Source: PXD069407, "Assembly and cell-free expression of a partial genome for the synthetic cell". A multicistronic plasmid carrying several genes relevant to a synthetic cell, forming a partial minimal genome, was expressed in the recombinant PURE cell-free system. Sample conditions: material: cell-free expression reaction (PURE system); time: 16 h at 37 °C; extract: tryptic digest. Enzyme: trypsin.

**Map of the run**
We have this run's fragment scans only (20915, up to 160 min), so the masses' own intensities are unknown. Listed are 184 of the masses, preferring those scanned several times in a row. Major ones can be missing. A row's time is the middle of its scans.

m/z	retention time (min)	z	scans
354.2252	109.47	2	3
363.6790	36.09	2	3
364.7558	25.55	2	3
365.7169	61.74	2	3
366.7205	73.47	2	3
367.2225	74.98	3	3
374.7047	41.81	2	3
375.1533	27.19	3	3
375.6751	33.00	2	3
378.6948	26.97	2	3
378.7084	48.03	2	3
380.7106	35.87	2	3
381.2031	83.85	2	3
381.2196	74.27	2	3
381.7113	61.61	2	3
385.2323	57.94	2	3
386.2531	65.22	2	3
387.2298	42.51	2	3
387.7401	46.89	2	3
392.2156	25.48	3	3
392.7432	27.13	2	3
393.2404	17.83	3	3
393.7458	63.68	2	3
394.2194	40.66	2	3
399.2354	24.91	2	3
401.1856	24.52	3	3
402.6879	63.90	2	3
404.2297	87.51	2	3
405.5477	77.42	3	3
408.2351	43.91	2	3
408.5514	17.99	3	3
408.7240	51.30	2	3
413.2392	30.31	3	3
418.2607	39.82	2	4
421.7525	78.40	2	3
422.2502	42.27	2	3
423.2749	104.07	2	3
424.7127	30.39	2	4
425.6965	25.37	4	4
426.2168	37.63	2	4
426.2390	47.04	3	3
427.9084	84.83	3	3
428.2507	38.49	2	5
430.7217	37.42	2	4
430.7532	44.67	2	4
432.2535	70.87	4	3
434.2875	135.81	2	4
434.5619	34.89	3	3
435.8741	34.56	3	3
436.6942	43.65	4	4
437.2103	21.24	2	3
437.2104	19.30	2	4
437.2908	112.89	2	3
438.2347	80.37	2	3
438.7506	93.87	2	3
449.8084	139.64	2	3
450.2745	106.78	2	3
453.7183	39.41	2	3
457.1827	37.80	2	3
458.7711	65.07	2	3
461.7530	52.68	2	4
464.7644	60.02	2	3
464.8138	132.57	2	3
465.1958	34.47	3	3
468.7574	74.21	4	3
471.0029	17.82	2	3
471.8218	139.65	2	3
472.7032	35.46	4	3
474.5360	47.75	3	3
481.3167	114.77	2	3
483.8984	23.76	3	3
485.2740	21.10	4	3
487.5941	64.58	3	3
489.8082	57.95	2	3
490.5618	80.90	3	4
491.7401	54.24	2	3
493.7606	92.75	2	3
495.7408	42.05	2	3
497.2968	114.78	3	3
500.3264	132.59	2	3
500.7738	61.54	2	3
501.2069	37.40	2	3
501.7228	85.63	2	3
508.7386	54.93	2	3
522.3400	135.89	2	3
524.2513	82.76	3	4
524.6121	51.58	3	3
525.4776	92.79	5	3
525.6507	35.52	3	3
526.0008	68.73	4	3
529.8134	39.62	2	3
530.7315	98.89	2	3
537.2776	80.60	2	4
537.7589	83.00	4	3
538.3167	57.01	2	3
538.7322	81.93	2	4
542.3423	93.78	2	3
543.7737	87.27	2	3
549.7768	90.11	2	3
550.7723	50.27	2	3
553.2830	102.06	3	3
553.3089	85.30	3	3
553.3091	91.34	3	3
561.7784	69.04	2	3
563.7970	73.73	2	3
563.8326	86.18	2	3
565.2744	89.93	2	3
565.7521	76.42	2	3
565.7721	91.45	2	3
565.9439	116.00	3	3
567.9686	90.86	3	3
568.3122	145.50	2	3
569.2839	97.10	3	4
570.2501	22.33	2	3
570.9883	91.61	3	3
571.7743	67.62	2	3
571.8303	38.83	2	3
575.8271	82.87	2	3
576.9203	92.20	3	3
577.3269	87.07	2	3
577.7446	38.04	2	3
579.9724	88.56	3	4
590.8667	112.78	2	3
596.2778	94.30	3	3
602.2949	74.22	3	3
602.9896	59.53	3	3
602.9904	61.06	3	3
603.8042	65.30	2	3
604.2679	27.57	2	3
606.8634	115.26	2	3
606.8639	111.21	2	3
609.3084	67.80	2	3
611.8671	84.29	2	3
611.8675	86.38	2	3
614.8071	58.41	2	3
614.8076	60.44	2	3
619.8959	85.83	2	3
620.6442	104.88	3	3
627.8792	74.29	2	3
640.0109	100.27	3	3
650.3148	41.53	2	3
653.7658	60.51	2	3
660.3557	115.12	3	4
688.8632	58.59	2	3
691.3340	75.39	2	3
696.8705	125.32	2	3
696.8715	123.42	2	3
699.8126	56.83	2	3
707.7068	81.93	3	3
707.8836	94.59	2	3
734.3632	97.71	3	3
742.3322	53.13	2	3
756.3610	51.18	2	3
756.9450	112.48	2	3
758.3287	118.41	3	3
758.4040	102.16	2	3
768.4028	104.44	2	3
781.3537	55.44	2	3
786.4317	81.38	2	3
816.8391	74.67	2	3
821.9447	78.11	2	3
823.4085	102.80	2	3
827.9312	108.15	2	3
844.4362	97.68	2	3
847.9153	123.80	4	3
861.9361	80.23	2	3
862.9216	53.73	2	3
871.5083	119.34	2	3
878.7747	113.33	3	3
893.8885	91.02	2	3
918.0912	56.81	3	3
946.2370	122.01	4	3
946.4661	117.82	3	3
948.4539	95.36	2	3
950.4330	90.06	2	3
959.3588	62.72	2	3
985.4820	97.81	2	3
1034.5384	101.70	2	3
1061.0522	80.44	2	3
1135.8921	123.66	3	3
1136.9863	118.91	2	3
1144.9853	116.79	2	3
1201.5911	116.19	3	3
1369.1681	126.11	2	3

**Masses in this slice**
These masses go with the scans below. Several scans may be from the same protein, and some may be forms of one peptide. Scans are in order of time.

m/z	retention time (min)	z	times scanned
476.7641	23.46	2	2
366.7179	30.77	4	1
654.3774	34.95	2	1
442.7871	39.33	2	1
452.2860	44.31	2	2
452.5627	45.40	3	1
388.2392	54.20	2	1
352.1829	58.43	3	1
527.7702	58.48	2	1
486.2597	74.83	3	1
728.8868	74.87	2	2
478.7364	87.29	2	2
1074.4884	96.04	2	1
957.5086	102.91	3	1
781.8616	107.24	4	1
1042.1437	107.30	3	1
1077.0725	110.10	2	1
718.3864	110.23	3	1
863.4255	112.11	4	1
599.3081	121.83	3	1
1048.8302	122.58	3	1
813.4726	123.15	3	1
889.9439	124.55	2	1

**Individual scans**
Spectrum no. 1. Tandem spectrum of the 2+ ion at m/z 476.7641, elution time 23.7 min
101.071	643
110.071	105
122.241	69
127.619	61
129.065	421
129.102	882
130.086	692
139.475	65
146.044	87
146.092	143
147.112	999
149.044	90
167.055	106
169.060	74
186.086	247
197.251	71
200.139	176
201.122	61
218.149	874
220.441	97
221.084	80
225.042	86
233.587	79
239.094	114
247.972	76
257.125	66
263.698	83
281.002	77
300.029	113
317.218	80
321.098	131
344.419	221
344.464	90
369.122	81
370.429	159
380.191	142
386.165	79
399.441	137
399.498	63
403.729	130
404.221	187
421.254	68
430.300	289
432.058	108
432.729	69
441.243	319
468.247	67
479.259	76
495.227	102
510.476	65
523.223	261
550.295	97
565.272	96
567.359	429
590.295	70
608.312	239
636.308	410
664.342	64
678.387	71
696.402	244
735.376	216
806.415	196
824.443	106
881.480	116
Proposed sequence: AGQEHLVAK
Match probability: 0.99
Protein: Leucine--tRNA ligase (leuS, P07813, Escherichia coli)
Fragment assignments:
147.11: y1
129.10: y1-H2O
218.15: y2
130.09: y1-NH3
101.07: a2
567.36: y5
129.07: b2
636.31: b6
441.24: y8++
430.30: y4
523.22: b5
186.09: internal GQ
696.40: y6
608.31: a6
735.38: b7
806.42: b8
404.22: y7-NH3++
200.14: y2-H2O
380.19: internal EHL
403.73: y7-H2O++
881.48: y8
110.07: imm(H)
495.23: a5
317.22: y3
386.17: b4
479.26: internal EHLV
678.39: y6-H2O
432.73: y8-NH3++
421.25: internal HLVA
468.25: precursor-NH3++
257.13: b3
201.12: y2-NH3

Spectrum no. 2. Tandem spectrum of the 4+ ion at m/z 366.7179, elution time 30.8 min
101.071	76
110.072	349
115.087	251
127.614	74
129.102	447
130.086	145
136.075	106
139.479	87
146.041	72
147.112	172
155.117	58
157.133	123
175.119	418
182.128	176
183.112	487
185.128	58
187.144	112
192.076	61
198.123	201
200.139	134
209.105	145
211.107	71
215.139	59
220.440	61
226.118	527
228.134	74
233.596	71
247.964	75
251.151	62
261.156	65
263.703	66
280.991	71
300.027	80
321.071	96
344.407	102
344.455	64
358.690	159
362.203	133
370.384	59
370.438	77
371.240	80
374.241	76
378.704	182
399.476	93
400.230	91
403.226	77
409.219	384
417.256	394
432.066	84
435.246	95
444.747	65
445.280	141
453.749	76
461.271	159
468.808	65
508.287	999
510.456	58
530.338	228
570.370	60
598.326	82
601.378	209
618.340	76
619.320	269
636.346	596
Proposed sequence: AHKPGSATIALNKR
Match probability: 0.90
Protein: SsrA-binding protein (smpB, P0A834, Escherichia coli)
Fragment assignments:
175.12: y1
417.26: y3
110.07: imm(H)
530.34: y4
601.38: y5
209.11: b2
400.23: y3-NH3

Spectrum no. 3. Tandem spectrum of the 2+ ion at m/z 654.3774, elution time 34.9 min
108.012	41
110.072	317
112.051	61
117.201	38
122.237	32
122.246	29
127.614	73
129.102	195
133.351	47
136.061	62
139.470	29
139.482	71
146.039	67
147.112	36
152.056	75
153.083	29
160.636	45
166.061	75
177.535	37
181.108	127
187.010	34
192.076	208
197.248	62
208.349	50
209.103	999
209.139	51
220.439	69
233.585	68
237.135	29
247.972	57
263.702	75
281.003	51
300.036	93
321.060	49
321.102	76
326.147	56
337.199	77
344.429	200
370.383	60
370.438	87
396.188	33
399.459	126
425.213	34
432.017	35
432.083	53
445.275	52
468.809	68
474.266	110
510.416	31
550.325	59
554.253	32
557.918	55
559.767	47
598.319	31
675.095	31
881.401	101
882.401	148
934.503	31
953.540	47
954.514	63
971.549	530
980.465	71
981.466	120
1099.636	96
Proposed sequence: AHKPGSATIALNK
Match probability: 0.90
Protein: SsrA-binding protein (smpB, P0A834, Escherichia coli)
Fragment assignments:
209.10: b2
971.55: y10
110.07: imm(H)
129.10: y1-H2O
181.11: a2
1099.64: y11
337.20: b3
954.51: y10-NH3
550.33: y11++
445.28: y4
953.54: y10-H2O
147.11: y1
934.50: b10

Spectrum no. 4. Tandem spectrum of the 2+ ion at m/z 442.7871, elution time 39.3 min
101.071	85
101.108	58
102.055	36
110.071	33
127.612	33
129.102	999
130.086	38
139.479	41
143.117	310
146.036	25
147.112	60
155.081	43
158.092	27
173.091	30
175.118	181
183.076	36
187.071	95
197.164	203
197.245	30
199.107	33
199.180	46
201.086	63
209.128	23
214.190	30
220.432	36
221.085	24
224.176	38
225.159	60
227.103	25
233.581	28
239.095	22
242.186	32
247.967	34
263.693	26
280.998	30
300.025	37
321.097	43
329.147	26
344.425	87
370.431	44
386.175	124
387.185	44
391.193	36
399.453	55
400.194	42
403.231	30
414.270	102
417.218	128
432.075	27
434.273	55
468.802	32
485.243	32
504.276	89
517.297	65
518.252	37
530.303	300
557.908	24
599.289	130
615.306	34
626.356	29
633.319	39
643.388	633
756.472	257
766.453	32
Proposed sequence: KLLLNQR
Match probability: 0.99
Protein: SsrA-binding protein (smpB, P0A834, Escherichia coli)
Fragment assignments:
643.39: y5
530.30: y4
756.47: y6
175.12: y1
417.22: y3
101.07: imm(Q)
225.16: b2-NH3
101.11: a1
434.27: precursor-NH3++
400.19: y3-NH3
224.18: b2-H2O
242.19: b2
214.19: a2
626.36: y5-NH3
158.09: y1-NH3
Likely interfering peptide: RNDVNPEITDR [z=3] - b3 386.18, y3 391.19, b4 485.24, y4 504.28, b5 599.29, y5 633.32

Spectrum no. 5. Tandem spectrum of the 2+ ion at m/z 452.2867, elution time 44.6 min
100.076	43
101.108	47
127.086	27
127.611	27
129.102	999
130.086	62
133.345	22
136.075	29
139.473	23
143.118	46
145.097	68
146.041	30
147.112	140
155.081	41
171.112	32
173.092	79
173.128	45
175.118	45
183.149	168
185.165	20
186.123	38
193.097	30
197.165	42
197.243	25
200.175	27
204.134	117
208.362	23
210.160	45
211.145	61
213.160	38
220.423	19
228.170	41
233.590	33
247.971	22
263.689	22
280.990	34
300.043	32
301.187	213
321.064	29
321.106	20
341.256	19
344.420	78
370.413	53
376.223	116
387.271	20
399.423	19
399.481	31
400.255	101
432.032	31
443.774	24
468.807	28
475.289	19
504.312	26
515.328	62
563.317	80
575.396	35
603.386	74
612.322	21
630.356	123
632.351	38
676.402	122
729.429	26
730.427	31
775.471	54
Proposed sequence: KVIYVPGK
Match probability: 0.99
Protein: Leucine--tRNA ligase (leuS, P07813, Escherichia coli)
Fragment assignments:
129.10: y1-H2O
301.19: y3
147.11: y1
676.40: y6
204.13: y2
376.22: internal VIY
400.26: y4
563.32: y5
603.39: b5
130.09: y1-NH3
211.15: b2-NH3
775.47: y7
101.11: a1
210.16: b2-H2O
228.17: b2
186.12: y2-H2O
136.08: imm(Y)
200.18: a2
504.31: b4
443.77: precursor-NH3++
475.29: internal VIYV
341.26: b3

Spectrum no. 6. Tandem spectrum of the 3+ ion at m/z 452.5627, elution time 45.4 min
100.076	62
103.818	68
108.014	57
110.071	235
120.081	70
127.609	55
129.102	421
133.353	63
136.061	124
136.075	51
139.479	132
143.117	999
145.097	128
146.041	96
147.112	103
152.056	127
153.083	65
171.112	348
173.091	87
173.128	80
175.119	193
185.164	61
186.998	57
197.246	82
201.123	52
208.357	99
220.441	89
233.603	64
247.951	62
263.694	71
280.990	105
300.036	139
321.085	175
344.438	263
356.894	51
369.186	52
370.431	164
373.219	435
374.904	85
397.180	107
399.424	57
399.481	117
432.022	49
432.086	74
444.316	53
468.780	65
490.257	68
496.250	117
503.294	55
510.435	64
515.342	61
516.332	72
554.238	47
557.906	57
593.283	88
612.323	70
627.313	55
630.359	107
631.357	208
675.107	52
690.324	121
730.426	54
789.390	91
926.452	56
Proposed sequence: AVASTHVVCDPTR
Match probability: 0.99
Protein: SsrA-binding protein (smpB, P0A834, Escherichia coli)
Fragment assignments:
143.12: a2
373.22: y3
171.11: b2
110.07: imm(H)
175.12: y1
690.32: y6
397.18: internal ASTH
789.39: y7
593.28: y11++
926.45: y8

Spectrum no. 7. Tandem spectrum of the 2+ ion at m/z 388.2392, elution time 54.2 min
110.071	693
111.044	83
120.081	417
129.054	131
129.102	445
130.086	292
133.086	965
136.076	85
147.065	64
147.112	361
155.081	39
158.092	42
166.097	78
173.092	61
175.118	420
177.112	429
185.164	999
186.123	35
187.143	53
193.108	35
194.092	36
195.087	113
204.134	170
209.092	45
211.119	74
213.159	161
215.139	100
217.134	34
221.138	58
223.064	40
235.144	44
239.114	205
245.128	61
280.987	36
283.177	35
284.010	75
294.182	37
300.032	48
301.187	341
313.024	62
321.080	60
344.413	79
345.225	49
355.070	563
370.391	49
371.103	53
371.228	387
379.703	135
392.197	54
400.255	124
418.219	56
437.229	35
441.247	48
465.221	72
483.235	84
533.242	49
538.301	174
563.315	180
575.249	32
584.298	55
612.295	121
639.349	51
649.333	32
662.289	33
Against scan 5, the neutral mass is about 128.10 Da lighter. Recurring here: scan 5's y1, y2, y3, y4 and y5. Moved by the same mass: that scan's b3 to 213.16 (b2 here).
Proposed sequence: VIYVPGK
Match probability: 0.99
Protein: Leucine--tRNA ligase (leuS, P07813, Escherichia coli)
Fragment assignments:
185.16: a2
129.10: y1-H2O
147.11: y1
301.19: y3
130.09: y1-NH3
563.32: y5
204.13: y2
213.16: b2
400.26: y4
136.08: imm(Y)
283.18: y3-H2O
186.12: y2-H2O

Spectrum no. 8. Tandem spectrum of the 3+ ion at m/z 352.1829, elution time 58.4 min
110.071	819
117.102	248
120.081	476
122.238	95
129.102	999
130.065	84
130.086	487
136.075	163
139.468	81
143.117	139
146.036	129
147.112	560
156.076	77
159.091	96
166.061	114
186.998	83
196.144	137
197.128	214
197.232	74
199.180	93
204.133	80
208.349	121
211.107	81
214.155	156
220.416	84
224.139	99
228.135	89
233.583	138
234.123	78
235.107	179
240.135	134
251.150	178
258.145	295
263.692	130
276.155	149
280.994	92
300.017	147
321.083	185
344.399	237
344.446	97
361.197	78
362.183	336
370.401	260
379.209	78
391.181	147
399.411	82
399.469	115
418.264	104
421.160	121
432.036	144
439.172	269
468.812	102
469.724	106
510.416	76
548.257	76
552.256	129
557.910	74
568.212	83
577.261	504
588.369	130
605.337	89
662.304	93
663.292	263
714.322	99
Proposed sequence: VQLHWDEK
Match probability: 0.99
Protein: Leucine--tRNA ligase (leuS, P07813, Escherichia coli)
Fragment assignments:
129.10: y1-H2O
110.07: imm(H)
147.11: y1
577.26: y4
130.09: y1-NH3
258.15: y2-H2O
439.17: internal HWD
276.16: y2
391.18: y3
552.26: internal LHWD
469.72: y7-NH3++
714.32: y5
159.09: imm(W)
228.14: b2
568.21: internal HWDE
211.11: b2-NH3
379.21: internal QLH

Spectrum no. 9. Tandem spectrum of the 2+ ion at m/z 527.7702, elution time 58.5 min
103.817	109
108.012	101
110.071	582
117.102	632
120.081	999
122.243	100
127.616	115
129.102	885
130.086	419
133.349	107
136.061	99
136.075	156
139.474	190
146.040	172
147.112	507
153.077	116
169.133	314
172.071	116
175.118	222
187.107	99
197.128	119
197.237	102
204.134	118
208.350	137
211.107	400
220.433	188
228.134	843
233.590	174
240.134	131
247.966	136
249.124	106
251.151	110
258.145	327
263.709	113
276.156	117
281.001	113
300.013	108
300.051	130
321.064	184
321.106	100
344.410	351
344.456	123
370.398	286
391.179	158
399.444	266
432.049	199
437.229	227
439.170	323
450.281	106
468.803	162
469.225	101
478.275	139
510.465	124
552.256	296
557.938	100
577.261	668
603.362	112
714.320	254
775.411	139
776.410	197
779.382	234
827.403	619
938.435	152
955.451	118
The same neutral mass as scan 8, at another charge and at about the same time. Recurring here: scan 8's b2, y1, y2, y3, y4 and y5.
Proposed sequence: VQLHWDEK
Match probability: 0.99
Protein: Leucine--tRNA ligase (leuS, P07813, Escherichia coli)
Fragment assignments:
129.10: y1-H2O
228.13: b2
577.26: y4
827.40: y6
110.07: imm(H)
147.11: y1
130.09: y1-NH3
211.11: b2-NH3
258.15: y2-H2O
439.17: internal HWD
552.26: internal LHWD
714.32: y5
779.38: b6
437.23: internal LHW
391.18: y3
938.44: y7-NH3
478.28: b4
955.45: y7
276.16: y2
450.28: a4
469.23: y7-H2O++

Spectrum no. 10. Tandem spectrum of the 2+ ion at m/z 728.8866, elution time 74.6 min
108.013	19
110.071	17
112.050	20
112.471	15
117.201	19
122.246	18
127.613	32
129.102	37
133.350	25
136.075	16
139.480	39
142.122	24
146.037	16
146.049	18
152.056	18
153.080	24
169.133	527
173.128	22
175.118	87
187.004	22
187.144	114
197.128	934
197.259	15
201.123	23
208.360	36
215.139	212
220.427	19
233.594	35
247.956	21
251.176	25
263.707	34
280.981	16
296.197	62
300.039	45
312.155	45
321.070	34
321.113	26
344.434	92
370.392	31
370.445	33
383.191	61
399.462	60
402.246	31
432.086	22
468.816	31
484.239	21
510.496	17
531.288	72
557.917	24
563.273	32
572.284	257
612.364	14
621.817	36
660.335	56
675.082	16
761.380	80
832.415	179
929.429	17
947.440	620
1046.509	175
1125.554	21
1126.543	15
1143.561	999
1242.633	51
Proposed sequence: ITVPVDATEEQVR
Match probability: 0.99
Protein: Leucine--tRNA ligase (leuS, P07813, Escherichia coli)
Fragment assignments:
1143.56: y10
197.13: b2-H2O
947.44: y8
572.28: y10++
215.14: b2
832.42: y7
1046.51: y9
187.14: a2
175.12: y1
761.38: y6
531.29: y4
296.20: b3-H2O
383.19: internal PVDA
660.34: y5
1242.63: y11
312.16: internal PVD
621.82: y11++
563.27: y10-H2O++
402.25: y3
201.12: internal TV
173.13: internal TV-CO
484.24: internal PVDAT
1125.55: y10-H2O
929.43: y8-H2O
1126.54: y10-NH3

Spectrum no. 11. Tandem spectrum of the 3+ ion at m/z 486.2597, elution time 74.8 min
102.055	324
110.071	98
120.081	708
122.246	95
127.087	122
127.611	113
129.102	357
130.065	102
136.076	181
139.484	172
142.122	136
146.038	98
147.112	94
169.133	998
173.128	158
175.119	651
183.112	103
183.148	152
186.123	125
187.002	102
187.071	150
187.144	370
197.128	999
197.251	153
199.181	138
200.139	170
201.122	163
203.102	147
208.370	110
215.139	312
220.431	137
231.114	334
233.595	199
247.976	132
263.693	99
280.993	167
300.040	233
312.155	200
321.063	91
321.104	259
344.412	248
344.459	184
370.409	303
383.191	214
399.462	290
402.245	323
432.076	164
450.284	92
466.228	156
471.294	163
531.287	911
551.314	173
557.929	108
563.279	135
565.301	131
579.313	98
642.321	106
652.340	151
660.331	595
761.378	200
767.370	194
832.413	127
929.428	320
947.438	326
The same neutral mass as scan 10, at another charge and at about the same time. The peaks in common include that scan's b2, y1, y3, y4, y5, y6, y7 and y8.
Proposed sequence: ITVPVDATEEQVR
Match probability: 0.99
Protein: Leucine--tRNA ligase (leuS, P07813, Escherichia coli)
Fragment assignments:
197.13: b2-H2O
531.29: y4
175.12: y1
660.33: y5
187.14: a2
947.44: y8
102.06: imm(E)
402.25: y3
929.43: y8-H2O
215.14: b2
383.19: internal PVDA
312.16: internal PVD
761.38: y6
563.28: y10-H2O++
832.41: y7
642.32: y5-H2O

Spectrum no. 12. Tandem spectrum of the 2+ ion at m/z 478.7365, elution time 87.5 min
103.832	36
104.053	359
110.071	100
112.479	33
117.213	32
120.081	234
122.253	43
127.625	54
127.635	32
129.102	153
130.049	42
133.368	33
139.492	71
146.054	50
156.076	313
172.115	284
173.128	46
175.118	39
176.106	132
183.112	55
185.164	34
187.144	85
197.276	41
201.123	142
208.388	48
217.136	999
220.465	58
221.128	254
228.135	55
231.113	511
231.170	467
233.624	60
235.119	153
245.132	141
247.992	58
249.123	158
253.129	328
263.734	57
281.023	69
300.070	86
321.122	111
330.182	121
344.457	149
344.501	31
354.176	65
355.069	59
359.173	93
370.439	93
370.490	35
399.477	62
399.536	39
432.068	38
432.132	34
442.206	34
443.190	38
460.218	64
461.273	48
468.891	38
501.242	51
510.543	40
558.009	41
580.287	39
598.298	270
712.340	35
Proposed sequence: MLNPFTPH
Match probability: 0.99
Protein: Leucine--tRNA ligase (leuS, P07813, Escherichia coli)
Fragment assignments:
217.14: a2
104.05: imm(M)
253.13: y2
156.08: y1
598.30: y5
120.08: imm(F)
235.12: y2-H2O
245.13: b2
110.07: imm(H)
359.17: b3
354.18: y3
460.22: internal NPFT
501.24: y4
580.29: y5-H2O
712.34: y6

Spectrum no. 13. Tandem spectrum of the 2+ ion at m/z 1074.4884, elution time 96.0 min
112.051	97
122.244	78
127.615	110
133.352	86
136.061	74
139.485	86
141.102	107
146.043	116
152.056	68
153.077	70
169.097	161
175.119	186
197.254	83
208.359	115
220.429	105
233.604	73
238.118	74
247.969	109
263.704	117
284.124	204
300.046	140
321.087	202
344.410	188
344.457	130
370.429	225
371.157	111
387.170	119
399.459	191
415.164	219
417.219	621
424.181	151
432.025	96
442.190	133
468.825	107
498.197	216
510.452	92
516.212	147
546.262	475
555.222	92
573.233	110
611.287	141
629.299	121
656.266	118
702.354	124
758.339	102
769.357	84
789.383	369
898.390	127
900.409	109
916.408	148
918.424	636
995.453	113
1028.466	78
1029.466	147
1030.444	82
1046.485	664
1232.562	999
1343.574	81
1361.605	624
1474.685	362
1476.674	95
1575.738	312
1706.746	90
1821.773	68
Proposed sequence: ASPADMTLEWQESGVEGANR
Match probability: 0.99
Protein: Leucine--tRNA ligase (leuS, P07813, Escherichia coli)
Fragment assignments:
1232.56: y11
1046.49: y10
918.42: y9
1361.61: y12
417.22: y4
546.26: y5
789.38: y8
1474.69: y13
1575.74: y14
415.16: internal PADM
284.12: internal PAD
175.12: y1
169.10: internal PA
424.18: b5-H2O
916.41: b9
516.21: internal PADMT
1029.47: y10-NH3
442.19: b5
898.39: b9-H2O
702.35: y7
629.30: internal PADMTL
656.27: b7-H2O
995.45: y18++
371.16: internal SPAD
573.23: b6
900.41: y9-H2O
141.10: internal PA-CO
555.22: b6-H2O
769.36: b8-H2O
1030.44: y19-NH3++
1028.47: y10-H2O
238.12: b3-H2O

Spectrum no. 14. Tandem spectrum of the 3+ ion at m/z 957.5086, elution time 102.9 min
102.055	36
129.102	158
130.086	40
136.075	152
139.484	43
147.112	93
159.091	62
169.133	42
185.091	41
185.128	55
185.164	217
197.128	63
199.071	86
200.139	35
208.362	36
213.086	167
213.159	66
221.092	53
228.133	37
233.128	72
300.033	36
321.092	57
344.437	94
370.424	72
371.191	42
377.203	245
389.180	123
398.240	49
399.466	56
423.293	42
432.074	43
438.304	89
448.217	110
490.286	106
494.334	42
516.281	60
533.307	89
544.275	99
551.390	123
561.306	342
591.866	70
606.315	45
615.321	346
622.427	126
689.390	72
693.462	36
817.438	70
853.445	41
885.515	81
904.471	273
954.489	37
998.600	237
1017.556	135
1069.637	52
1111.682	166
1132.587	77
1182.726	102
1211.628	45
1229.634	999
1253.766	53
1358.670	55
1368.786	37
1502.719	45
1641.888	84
Proposed sequence: YGLNIKPVILAADGSEPDLSQQALTEK
Match probability: 0.99
Protein: Leucine--tRNA ligase (leuS, P07813, Escherichia coli)
Fragment assignments:
1229.63: y11
615.32: y11++
561.31: b5
904.47: y8
377.20: y3
998.60: b9
185.16: internal VI-CO
213.09: internal PD
1111.68: b10
129.10: y1-H2O
136.08: imm(Y)
1017.56: y9
448.22: b4
490.29: y4
1182.73: b11
544.28: b5-NH3
147.11: y1
533.31: a5
438.30: internal IKPV
1641.89: b16
885.52: b8
1132.59: y10
689.39: b6
817.44: y7
591.87: b11++
213.16: internal VI
197.13: internal PV
1358.67: y12
185.13: internal LA
221.09: b2
1253.77: b12
398.24: internal GLNI
1211.63: y11-H2O
606.32: y11-H2O++
1502.72: y14
494.33: internal PVILA
423.29: internal PVIL
169.13: internal PV-CO
371.19: internal LAAD
185.09: internal PD-CO
130.09: y1-NH3
1368.79: b13
228.13: internal LN
102.06: imm(E)
200.14: internal LN-CO

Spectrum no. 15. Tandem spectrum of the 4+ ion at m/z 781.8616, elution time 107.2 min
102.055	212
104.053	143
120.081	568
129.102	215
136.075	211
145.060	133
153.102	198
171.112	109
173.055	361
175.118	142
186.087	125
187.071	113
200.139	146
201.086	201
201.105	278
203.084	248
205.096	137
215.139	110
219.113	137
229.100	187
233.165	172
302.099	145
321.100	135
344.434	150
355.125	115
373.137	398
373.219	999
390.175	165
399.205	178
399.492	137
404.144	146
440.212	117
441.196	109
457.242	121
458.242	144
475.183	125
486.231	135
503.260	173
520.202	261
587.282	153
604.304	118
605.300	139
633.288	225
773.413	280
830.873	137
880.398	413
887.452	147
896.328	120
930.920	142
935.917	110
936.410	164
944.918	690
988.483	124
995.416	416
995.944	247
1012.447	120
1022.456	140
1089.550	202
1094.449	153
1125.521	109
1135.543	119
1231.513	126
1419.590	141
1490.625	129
Proposed sequence: DGEAFLFGANITPMAVASTHVVC(gsh)DPTR
Match probability: 0.85
Protein: SsrA-binding protein (smpB, P0A834, Escherichia coli)
Fragment assignments:
373.22: y3
944.92: y15++
120.08: imm(F)
373.14: b4
173.06: b2
201.11: internal PM-CO
520.20: b5
203.08: internal MA
633.29: b6
102.06: imm(E)
201.09: internal EA
229.10: internal PM
399.21: internal PMAV
390.18: internal FGAN
936.41: y15-NH3++
1094.45: y7
302.10: b3
104.05: imm(M)
175.12: y1
1419.59: y10
1022.46: b10
219.11: internal AF
205.10: internal FG
830.87: y13++
145.06: a2
1490.63: y11
1231.51: y8
186.09: internal AN
896.33: y5
1135.54: b11
355.13: b4-H2O
187.07: internal GE
215.14: internal IT
935.92: y15-H2O++
171.11: internal AV

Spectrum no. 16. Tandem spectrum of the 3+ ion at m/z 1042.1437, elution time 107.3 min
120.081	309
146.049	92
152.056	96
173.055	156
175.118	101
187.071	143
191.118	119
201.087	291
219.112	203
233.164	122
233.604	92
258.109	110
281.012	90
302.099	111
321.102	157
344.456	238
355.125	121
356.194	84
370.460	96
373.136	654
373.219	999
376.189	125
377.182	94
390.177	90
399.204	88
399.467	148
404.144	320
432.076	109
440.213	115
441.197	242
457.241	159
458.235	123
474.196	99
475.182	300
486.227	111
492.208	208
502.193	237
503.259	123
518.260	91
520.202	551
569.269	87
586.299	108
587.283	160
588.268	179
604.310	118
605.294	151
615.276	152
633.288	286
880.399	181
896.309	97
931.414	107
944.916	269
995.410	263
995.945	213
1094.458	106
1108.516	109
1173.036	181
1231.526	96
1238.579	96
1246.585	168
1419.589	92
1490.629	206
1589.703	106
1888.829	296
Same neutral mass as scan 15, at another charge and at about the same time. Recurring here: scan 15's y1, y3, y5, y7, y8, y10, y11 and y15++.
Proposed sequence: DGEAFLFGANITPMAVASTHVVC(gsh)DPTR
Match probability: 0.85
Protein: SsrA-binding protein (smpB, P0A834, Escherichia coli)
Fragment assignments:
373.22: y3
373.14: b4
520.20: b5
120.08: imm(F)
1888.83: y15
201.09: internal EA
633.29: b6
944.92: y15++
995.41: y6
502.19: b5-H2O
492.21: a5
1490.63: y11
219.11: internal AF
1173.04: y20++
1246.59: y21++
173.06: b2
615.28: b6-H2O
605.29: a6
187.07: internal GE
355.13: b4-H2O
191.12: internal AF-CO
302.10: b3
258.11: internal GEA
1589.70: y12
1094.46: y7
175.12: y1
896.31: y5
1231.53: y8
1419.59: y10
390.18: internal FGAN
399.20: internal PMAV
356.19: y3-NH3

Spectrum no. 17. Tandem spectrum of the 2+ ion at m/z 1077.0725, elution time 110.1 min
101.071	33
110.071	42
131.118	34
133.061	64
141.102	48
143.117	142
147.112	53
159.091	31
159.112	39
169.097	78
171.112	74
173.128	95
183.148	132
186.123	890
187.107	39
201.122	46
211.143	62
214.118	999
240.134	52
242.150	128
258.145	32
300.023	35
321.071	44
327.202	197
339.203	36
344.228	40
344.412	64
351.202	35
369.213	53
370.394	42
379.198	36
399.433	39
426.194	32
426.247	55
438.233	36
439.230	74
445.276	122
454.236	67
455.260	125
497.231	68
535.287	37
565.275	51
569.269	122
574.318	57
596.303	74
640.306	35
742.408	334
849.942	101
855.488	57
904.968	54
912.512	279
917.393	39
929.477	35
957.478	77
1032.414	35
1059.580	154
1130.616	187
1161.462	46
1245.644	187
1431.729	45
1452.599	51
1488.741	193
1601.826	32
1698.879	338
Proposed sequence: NVLQPIGWDAFGLPAEGAAVK
Match probability: 0.99
Protein: Leucine--tRNA ligase (leuS, P07813, Escherichia coli)
Fragment assignments:
214.12: b2
186.12: a2
1698.88: y17
742.41: y8
912.51: y10
327.20: b3
1488.74: y15
1130.62: y12
1245.64: y13
1059.58: y11
143.12: internal IG-CO
183.15: internal PI-CO
242.15: internal LQ
455.26: b4
445.28: y5
569.27: internal PIGWD
849.94: y17++
169.10: internal PA
171.11: internal IG
497.23: internal PAEGAA
211.14: internal PI
855.49: y9
574.32: y6
904.97: y18-H2O++
147.11: y1
141.10: internal PA-CO
1431.73: y14
535.29: b5-NH3
339.20: internal LQP
438.23: b4-NH3
640.31: internal PIGWDA
101.07: imm(Q)
1601.83: y16
426.19: internal PAEGA
159.09: imm(W)

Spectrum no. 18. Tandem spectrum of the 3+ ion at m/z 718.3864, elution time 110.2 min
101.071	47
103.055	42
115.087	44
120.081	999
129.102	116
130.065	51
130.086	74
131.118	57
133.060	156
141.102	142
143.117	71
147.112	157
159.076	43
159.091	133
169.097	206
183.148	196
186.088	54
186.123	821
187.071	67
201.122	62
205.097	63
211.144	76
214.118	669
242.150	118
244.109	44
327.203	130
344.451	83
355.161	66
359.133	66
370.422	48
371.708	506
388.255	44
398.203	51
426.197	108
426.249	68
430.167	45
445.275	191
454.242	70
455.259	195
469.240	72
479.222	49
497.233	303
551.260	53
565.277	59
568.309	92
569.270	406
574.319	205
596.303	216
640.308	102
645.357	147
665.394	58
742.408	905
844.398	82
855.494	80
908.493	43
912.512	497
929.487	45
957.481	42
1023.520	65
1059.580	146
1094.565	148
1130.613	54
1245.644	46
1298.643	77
Same neutral mass as scan 17, in a different charge state and at about the same time. The peaks in common include scan 17's y5, y6, y8, y9, y10, y11, y12 and y13.
Proposed sequence: NVLQPIGWDAFGLPAEGAAVK
Match probability: 0.99
Protein: Leucine--tRNA ligase (leuS, P07813, Escherichia coli)
Fragment assignments:
120.08: imm(F)
742.41: y8
186.12: a2
214.12: b2
371.71: y8++
912.51: y10
569.27: internal PIGWD
497.23: internal PAEGAA
169.10: internal PA
574.32: y6
183.15: internal PI-CO
455.26: b4
445.28: y5
147.11: y1
1094.57: b10
645.36: y7
1059.58: y11
141.10: internal PA-CO
159.09: imm(W)
327.20: b3
242.15: internal LQ
129.10: y1-H2O
426.20: internal PAEGA
640.31: internal PIGWDA
855.49: y9
1298.64: b12
211.14: internal PI
130.09: y1-NH3
454.24: internal PIGW
187.07: internal DA
355.16: internal PAEG
359.13: internal GWD
1023.52: b9
205.10: internal FG
665.39: b6
1130.61: y12
101.07: imm(Q)
1245.64: y13
388.26: y4
244.11: internal GW
159.08: internal DA-CO
908.49: b8

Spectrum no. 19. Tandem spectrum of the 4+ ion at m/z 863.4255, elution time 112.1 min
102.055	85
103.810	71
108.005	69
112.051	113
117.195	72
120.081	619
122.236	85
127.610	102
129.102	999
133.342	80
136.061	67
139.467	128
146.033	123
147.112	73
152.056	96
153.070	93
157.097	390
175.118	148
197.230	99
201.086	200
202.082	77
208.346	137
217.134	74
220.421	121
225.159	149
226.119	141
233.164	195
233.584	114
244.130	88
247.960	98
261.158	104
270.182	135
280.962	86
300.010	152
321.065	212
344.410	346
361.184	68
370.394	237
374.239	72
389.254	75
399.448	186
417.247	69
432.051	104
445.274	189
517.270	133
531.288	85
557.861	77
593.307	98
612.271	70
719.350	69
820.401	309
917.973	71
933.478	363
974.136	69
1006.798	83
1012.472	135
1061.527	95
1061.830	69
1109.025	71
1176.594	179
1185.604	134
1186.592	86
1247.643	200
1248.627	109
Proposed sequence: GVLFNSGEFNGLDHEAAFNAIADKLTAMGVGER
Match probability: 0.90
Protein: Leucine--tRNA ligase (leuS, P07813, Escherichia coli)
Fragment assignments:
129.10: a2
120.08: imm(F)
157.10: b2
933.48: y9
820.40: y8
1247.64: y12
201.09: internal EA
233.16: internal LF-CO
1176.59: y11
175.12: y1
270.18: b3
517.27: y5
261.16: internal LF
244.13: internal DK
102.06: imm(E)
531.29: b5
202.08: internal NS
389.25: a4
917.97: y18++
719.35: y7
417.25: b4
974.14: y28+++
361.18: y3

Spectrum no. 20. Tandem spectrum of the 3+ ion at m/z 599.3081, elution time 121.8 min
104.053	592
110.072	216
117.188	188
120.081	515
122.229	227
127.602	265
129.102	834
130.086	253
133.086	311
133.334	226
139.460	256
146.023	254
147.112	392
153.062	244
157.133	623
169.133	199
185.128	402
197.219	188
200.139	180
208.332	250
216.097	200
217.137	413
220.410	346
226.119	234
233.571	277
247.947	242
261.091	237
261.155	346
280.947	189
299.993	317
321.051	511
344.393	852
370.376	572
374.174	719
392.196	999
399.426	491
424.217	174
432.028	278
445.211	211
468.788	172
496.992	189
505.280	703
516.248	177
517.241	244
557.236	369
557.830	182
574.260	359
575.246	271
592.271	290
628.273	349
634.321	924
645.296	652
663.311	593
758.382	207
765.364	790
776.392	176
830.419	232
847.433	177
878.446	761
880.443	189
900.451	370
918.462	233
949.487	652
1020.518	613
Proposed sequence: QTFNTAIAAIMELMNK
Match probability: 0.99
Protein: Leucine--tRNA ligase (leuS, P07813, Escherichia coli)
Fragment assignments:
392.20: y3
634.32: y5
129.10: y1-H2O
765.36: y6
878.45: y7
374.17: internal IME
505.28: y4
645.30: b6-H2O
949.49: y8
157.13: internal AI-CO
1020.52: y9
663.31: b6
104.05: imm(M)
120.08: imm(F)
185.13: internal AI
147.11: y1
900.45: b9-H2O
574.26: b5-H2O
261.16: y2
592.27: b5
575.25: b5-NH3
130.09: y1-NH3
261.09: internal ME
918.46: b9
445.21: internal AIME
758.38: b7-H2O
216.10: internal NT
847.43: b8
776.39: b7

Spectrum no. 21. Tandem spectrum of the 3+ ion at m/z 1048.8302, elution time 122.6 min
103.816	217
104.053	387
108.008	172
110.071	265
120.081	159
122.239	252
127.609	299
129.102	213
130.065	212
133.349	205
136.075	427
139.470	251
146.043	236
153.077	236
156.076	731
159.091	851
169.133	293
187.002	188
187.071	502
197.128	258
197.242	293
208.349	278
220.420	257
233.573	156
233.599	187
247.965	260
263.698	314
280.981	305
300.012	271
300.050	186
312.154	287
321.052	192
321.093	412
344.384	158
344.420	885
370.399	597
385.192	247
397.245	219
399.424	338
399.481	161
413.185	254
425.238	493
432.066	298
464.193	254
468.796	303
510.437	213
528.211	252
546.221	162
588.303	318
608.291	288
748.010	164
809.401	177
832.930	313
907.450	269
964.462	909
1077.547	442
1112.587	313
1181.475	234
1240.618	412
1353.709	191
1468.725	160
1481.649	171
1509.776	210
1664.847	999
Proposed sequence: EGMLDSEAANYWLPVDIYIGGIEHAIMH
Match probability: 0.90
Protein: Leucine--tRNA ligase (leuS, P07813, Escherichia coli)
Fragment assignments:
1664.85: y15
964.46: y9
159.09: imm(W)
156.08: y1
187.07: b2
425.24: internal LPVD
1077.55: y10
136.08: imm(Y)
1240.62: y11
104.05: imm(M)
588.30: internal PVDIY
832.93: y15++
608.29: y5
312.15: internal PVD
907.45: y8
110.07: imm(H)
464.19: internal NYW
413.19: b4-H2O
528.21: b5-H2O
1181.48: b11
1353.71: y12
546.22: b5
1468.73: y13

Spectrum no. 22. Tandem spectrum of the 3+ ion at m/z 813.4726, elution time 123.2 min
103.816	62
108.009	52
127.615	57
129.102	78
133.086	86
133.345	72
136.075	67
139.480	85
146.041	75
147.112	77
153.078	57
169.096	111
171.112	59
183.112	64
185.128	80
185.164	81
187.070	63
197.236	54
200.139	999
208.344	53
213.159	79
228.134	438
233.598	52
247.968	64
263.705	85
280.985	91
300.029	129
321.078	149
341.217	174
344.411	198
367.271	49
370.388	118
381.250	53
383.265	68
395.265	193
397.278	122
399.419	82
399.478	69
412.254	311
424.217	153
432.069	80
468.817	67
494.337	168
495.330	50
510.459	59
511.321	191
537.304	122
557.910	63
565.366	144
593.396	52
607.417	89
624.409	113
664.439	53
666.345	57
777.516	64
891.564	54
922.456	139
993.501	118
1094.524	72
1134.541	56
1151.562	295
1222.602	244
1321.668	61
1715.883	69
Proposed sequence: NILAVIVPALLVAGTANAAEIYNK
Match probability: 0.99
Protein: Outer membrane porin F (ompF, P02931, Escherichia coli)
Fragment assignments:
200.14: a2
228.13: b2
412.25: b4
1151.56: y11
1222.60: y12
395.27: internal PALL
511.32: b5
341.22: b3
424.22: y3
565.37: internal PALLVA
922.46: y8
397.28: internal ILAV
537.30: y4
993.50: y9
624.41: b6
169.10: internal PA
185.16: internal VI-CO
185.13: internal LA
213.16: internal VI
129.10: y1-H2O
147.11: y1
383.27: internal AVIV
136.08: imm(Y)
1321.67: y13
171.11: internal AV
666.35: y5
1134.54: y11-NH3
891.56: b9
381.25: internal IVPA

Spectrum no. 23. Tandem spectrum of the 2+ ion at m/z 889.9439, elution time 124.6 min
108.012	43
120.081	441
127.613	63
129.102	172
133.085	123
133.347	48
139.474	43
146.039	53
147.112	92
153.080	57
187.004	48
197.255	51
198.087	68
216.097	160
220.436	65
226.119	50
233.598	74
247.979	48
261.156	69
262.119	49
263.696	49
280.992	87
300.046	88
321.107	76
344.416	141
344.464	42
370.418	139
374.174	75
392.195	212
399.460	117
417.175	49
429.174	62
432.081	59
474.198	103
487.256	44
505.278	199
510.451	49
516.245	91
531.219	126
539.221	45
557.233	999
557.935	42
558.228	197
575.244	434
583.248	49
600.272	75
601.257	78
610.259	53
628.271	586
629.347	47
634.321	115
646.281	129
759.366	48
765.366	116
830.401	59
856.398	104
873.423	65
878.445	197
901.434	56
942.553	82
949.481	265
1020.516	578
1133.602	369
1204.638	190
Relative to scan 20, the neutral mass is about 17.03 Da lighter. The peaks in common include scan 20's y2, y3, y4, y5, y6, y7, y8 and y9. Moved by the same mass: scan 20's b5 to 575.24, b6 to 646.28, b7 to 759.37, b8 to 830.40, b9 to 901.43.
Proposed sequence: (pyro)-QTFNTAIAAIMELMNK
Match probability: 0.99
Protein: Leucine--tRNA ligase (leuS, P07813, Escherichia coli)
Fragment assignments:
557.23: b5-H2O
628.27: b6-H2O
1020.52: y9
120.08: imm(F)
575.24: b5
1133.60: y10
949.48: y8
392.20: y3
505.28: y4
878.45: y7
1204.64: y11
129.10: y1-H2O
216.10: internal NT
646.28: b6
765.37: y6
634.32: y5
474.20: b4
147.11: y1
374.17: internal IME
261.16: y2
198.09: internal NT-H2O
830.40: b8
901.43: b9
262.12: internal FN
759.37: b7
487.26: internal IMEL

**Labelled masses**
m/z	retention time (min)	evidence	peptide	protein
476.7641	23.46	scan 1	AGQEHLVAK	leuS
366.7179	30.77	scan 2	AHKPGSATIALNKR	smpB
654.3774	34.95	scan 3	AHKPGSATIALNK	smpB
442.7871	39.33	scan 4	KLLLNQR	smpB
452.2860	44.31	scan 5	KVIYVPGK	leuS
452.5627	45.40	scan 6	AVASTHVVCDPTR	smpB
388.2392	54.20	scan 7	VIYVPGK	leuS
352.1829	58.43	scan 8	VQLHWDEK	leuS
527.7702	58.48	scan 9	VQLHWDEK	leuS
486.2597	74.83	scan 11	ITVPVDATEEQVR	leuS
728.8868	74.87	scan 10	ITVPVDATEEQVR	leuS
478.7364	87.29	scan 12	MLNPFTPH	leuS
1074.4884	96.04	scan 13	ASPADMTLEWQESGVEGANR	leuS
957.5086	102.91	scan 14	YGLNIKPVILAADGSEPDLSQQALTEK	leuS
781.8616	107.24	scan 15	DGEAFLFGANITPMAVASTHVVC(gsh)DPTR	smpB
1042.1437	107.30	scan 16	DGEAFLFGANITPMAVASTHVVC(gsh)DPTR	smpB
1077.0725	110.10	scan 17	NVLQPIGWDAFGLPAEGAAVK	leuS
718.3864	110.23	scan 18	NVLQPIGWDAFGLPAEGAAVK	leuS
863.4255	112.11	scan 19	GVLFNSGEFNGLDHEAAFNAIADKLTAMGVGER	leuS
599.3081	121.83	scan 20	QTFNTAIAAIMELMNK	leuS
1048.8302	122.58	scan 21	EGMLDSEAANYWLPVDIYIGGIEHAIMH	leuS
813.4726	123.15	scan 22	NILAVIVPALLVAGTANAAEIYNK	ompF
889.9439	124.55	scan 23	(pyro)-QTFNTAIAAIMELMNK	leuS

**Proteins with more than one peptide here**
- Scans 1, 5, 7, 8, 9, 10, 11, 12, 13, 14, 17, 18, 19, 20, 21 and 23: 12 peptides of Leucine--tRNA ligase (leuS, P07813, Escherichia coli). These scans cover residues 14-21, 72-92, 352-411, 510-537, 649-668, 720-735, 760-767, 814-826, 829-837 and 846-853 of its 860 residues.
- Scans 2, 3, 4, 6, 15 and 16: 5 peptides of SsrA-binding protein (smpB, P0A834, Escherichia coli). These scans cover residues 6-19, 60-86 and 89-95 of its 160 residues.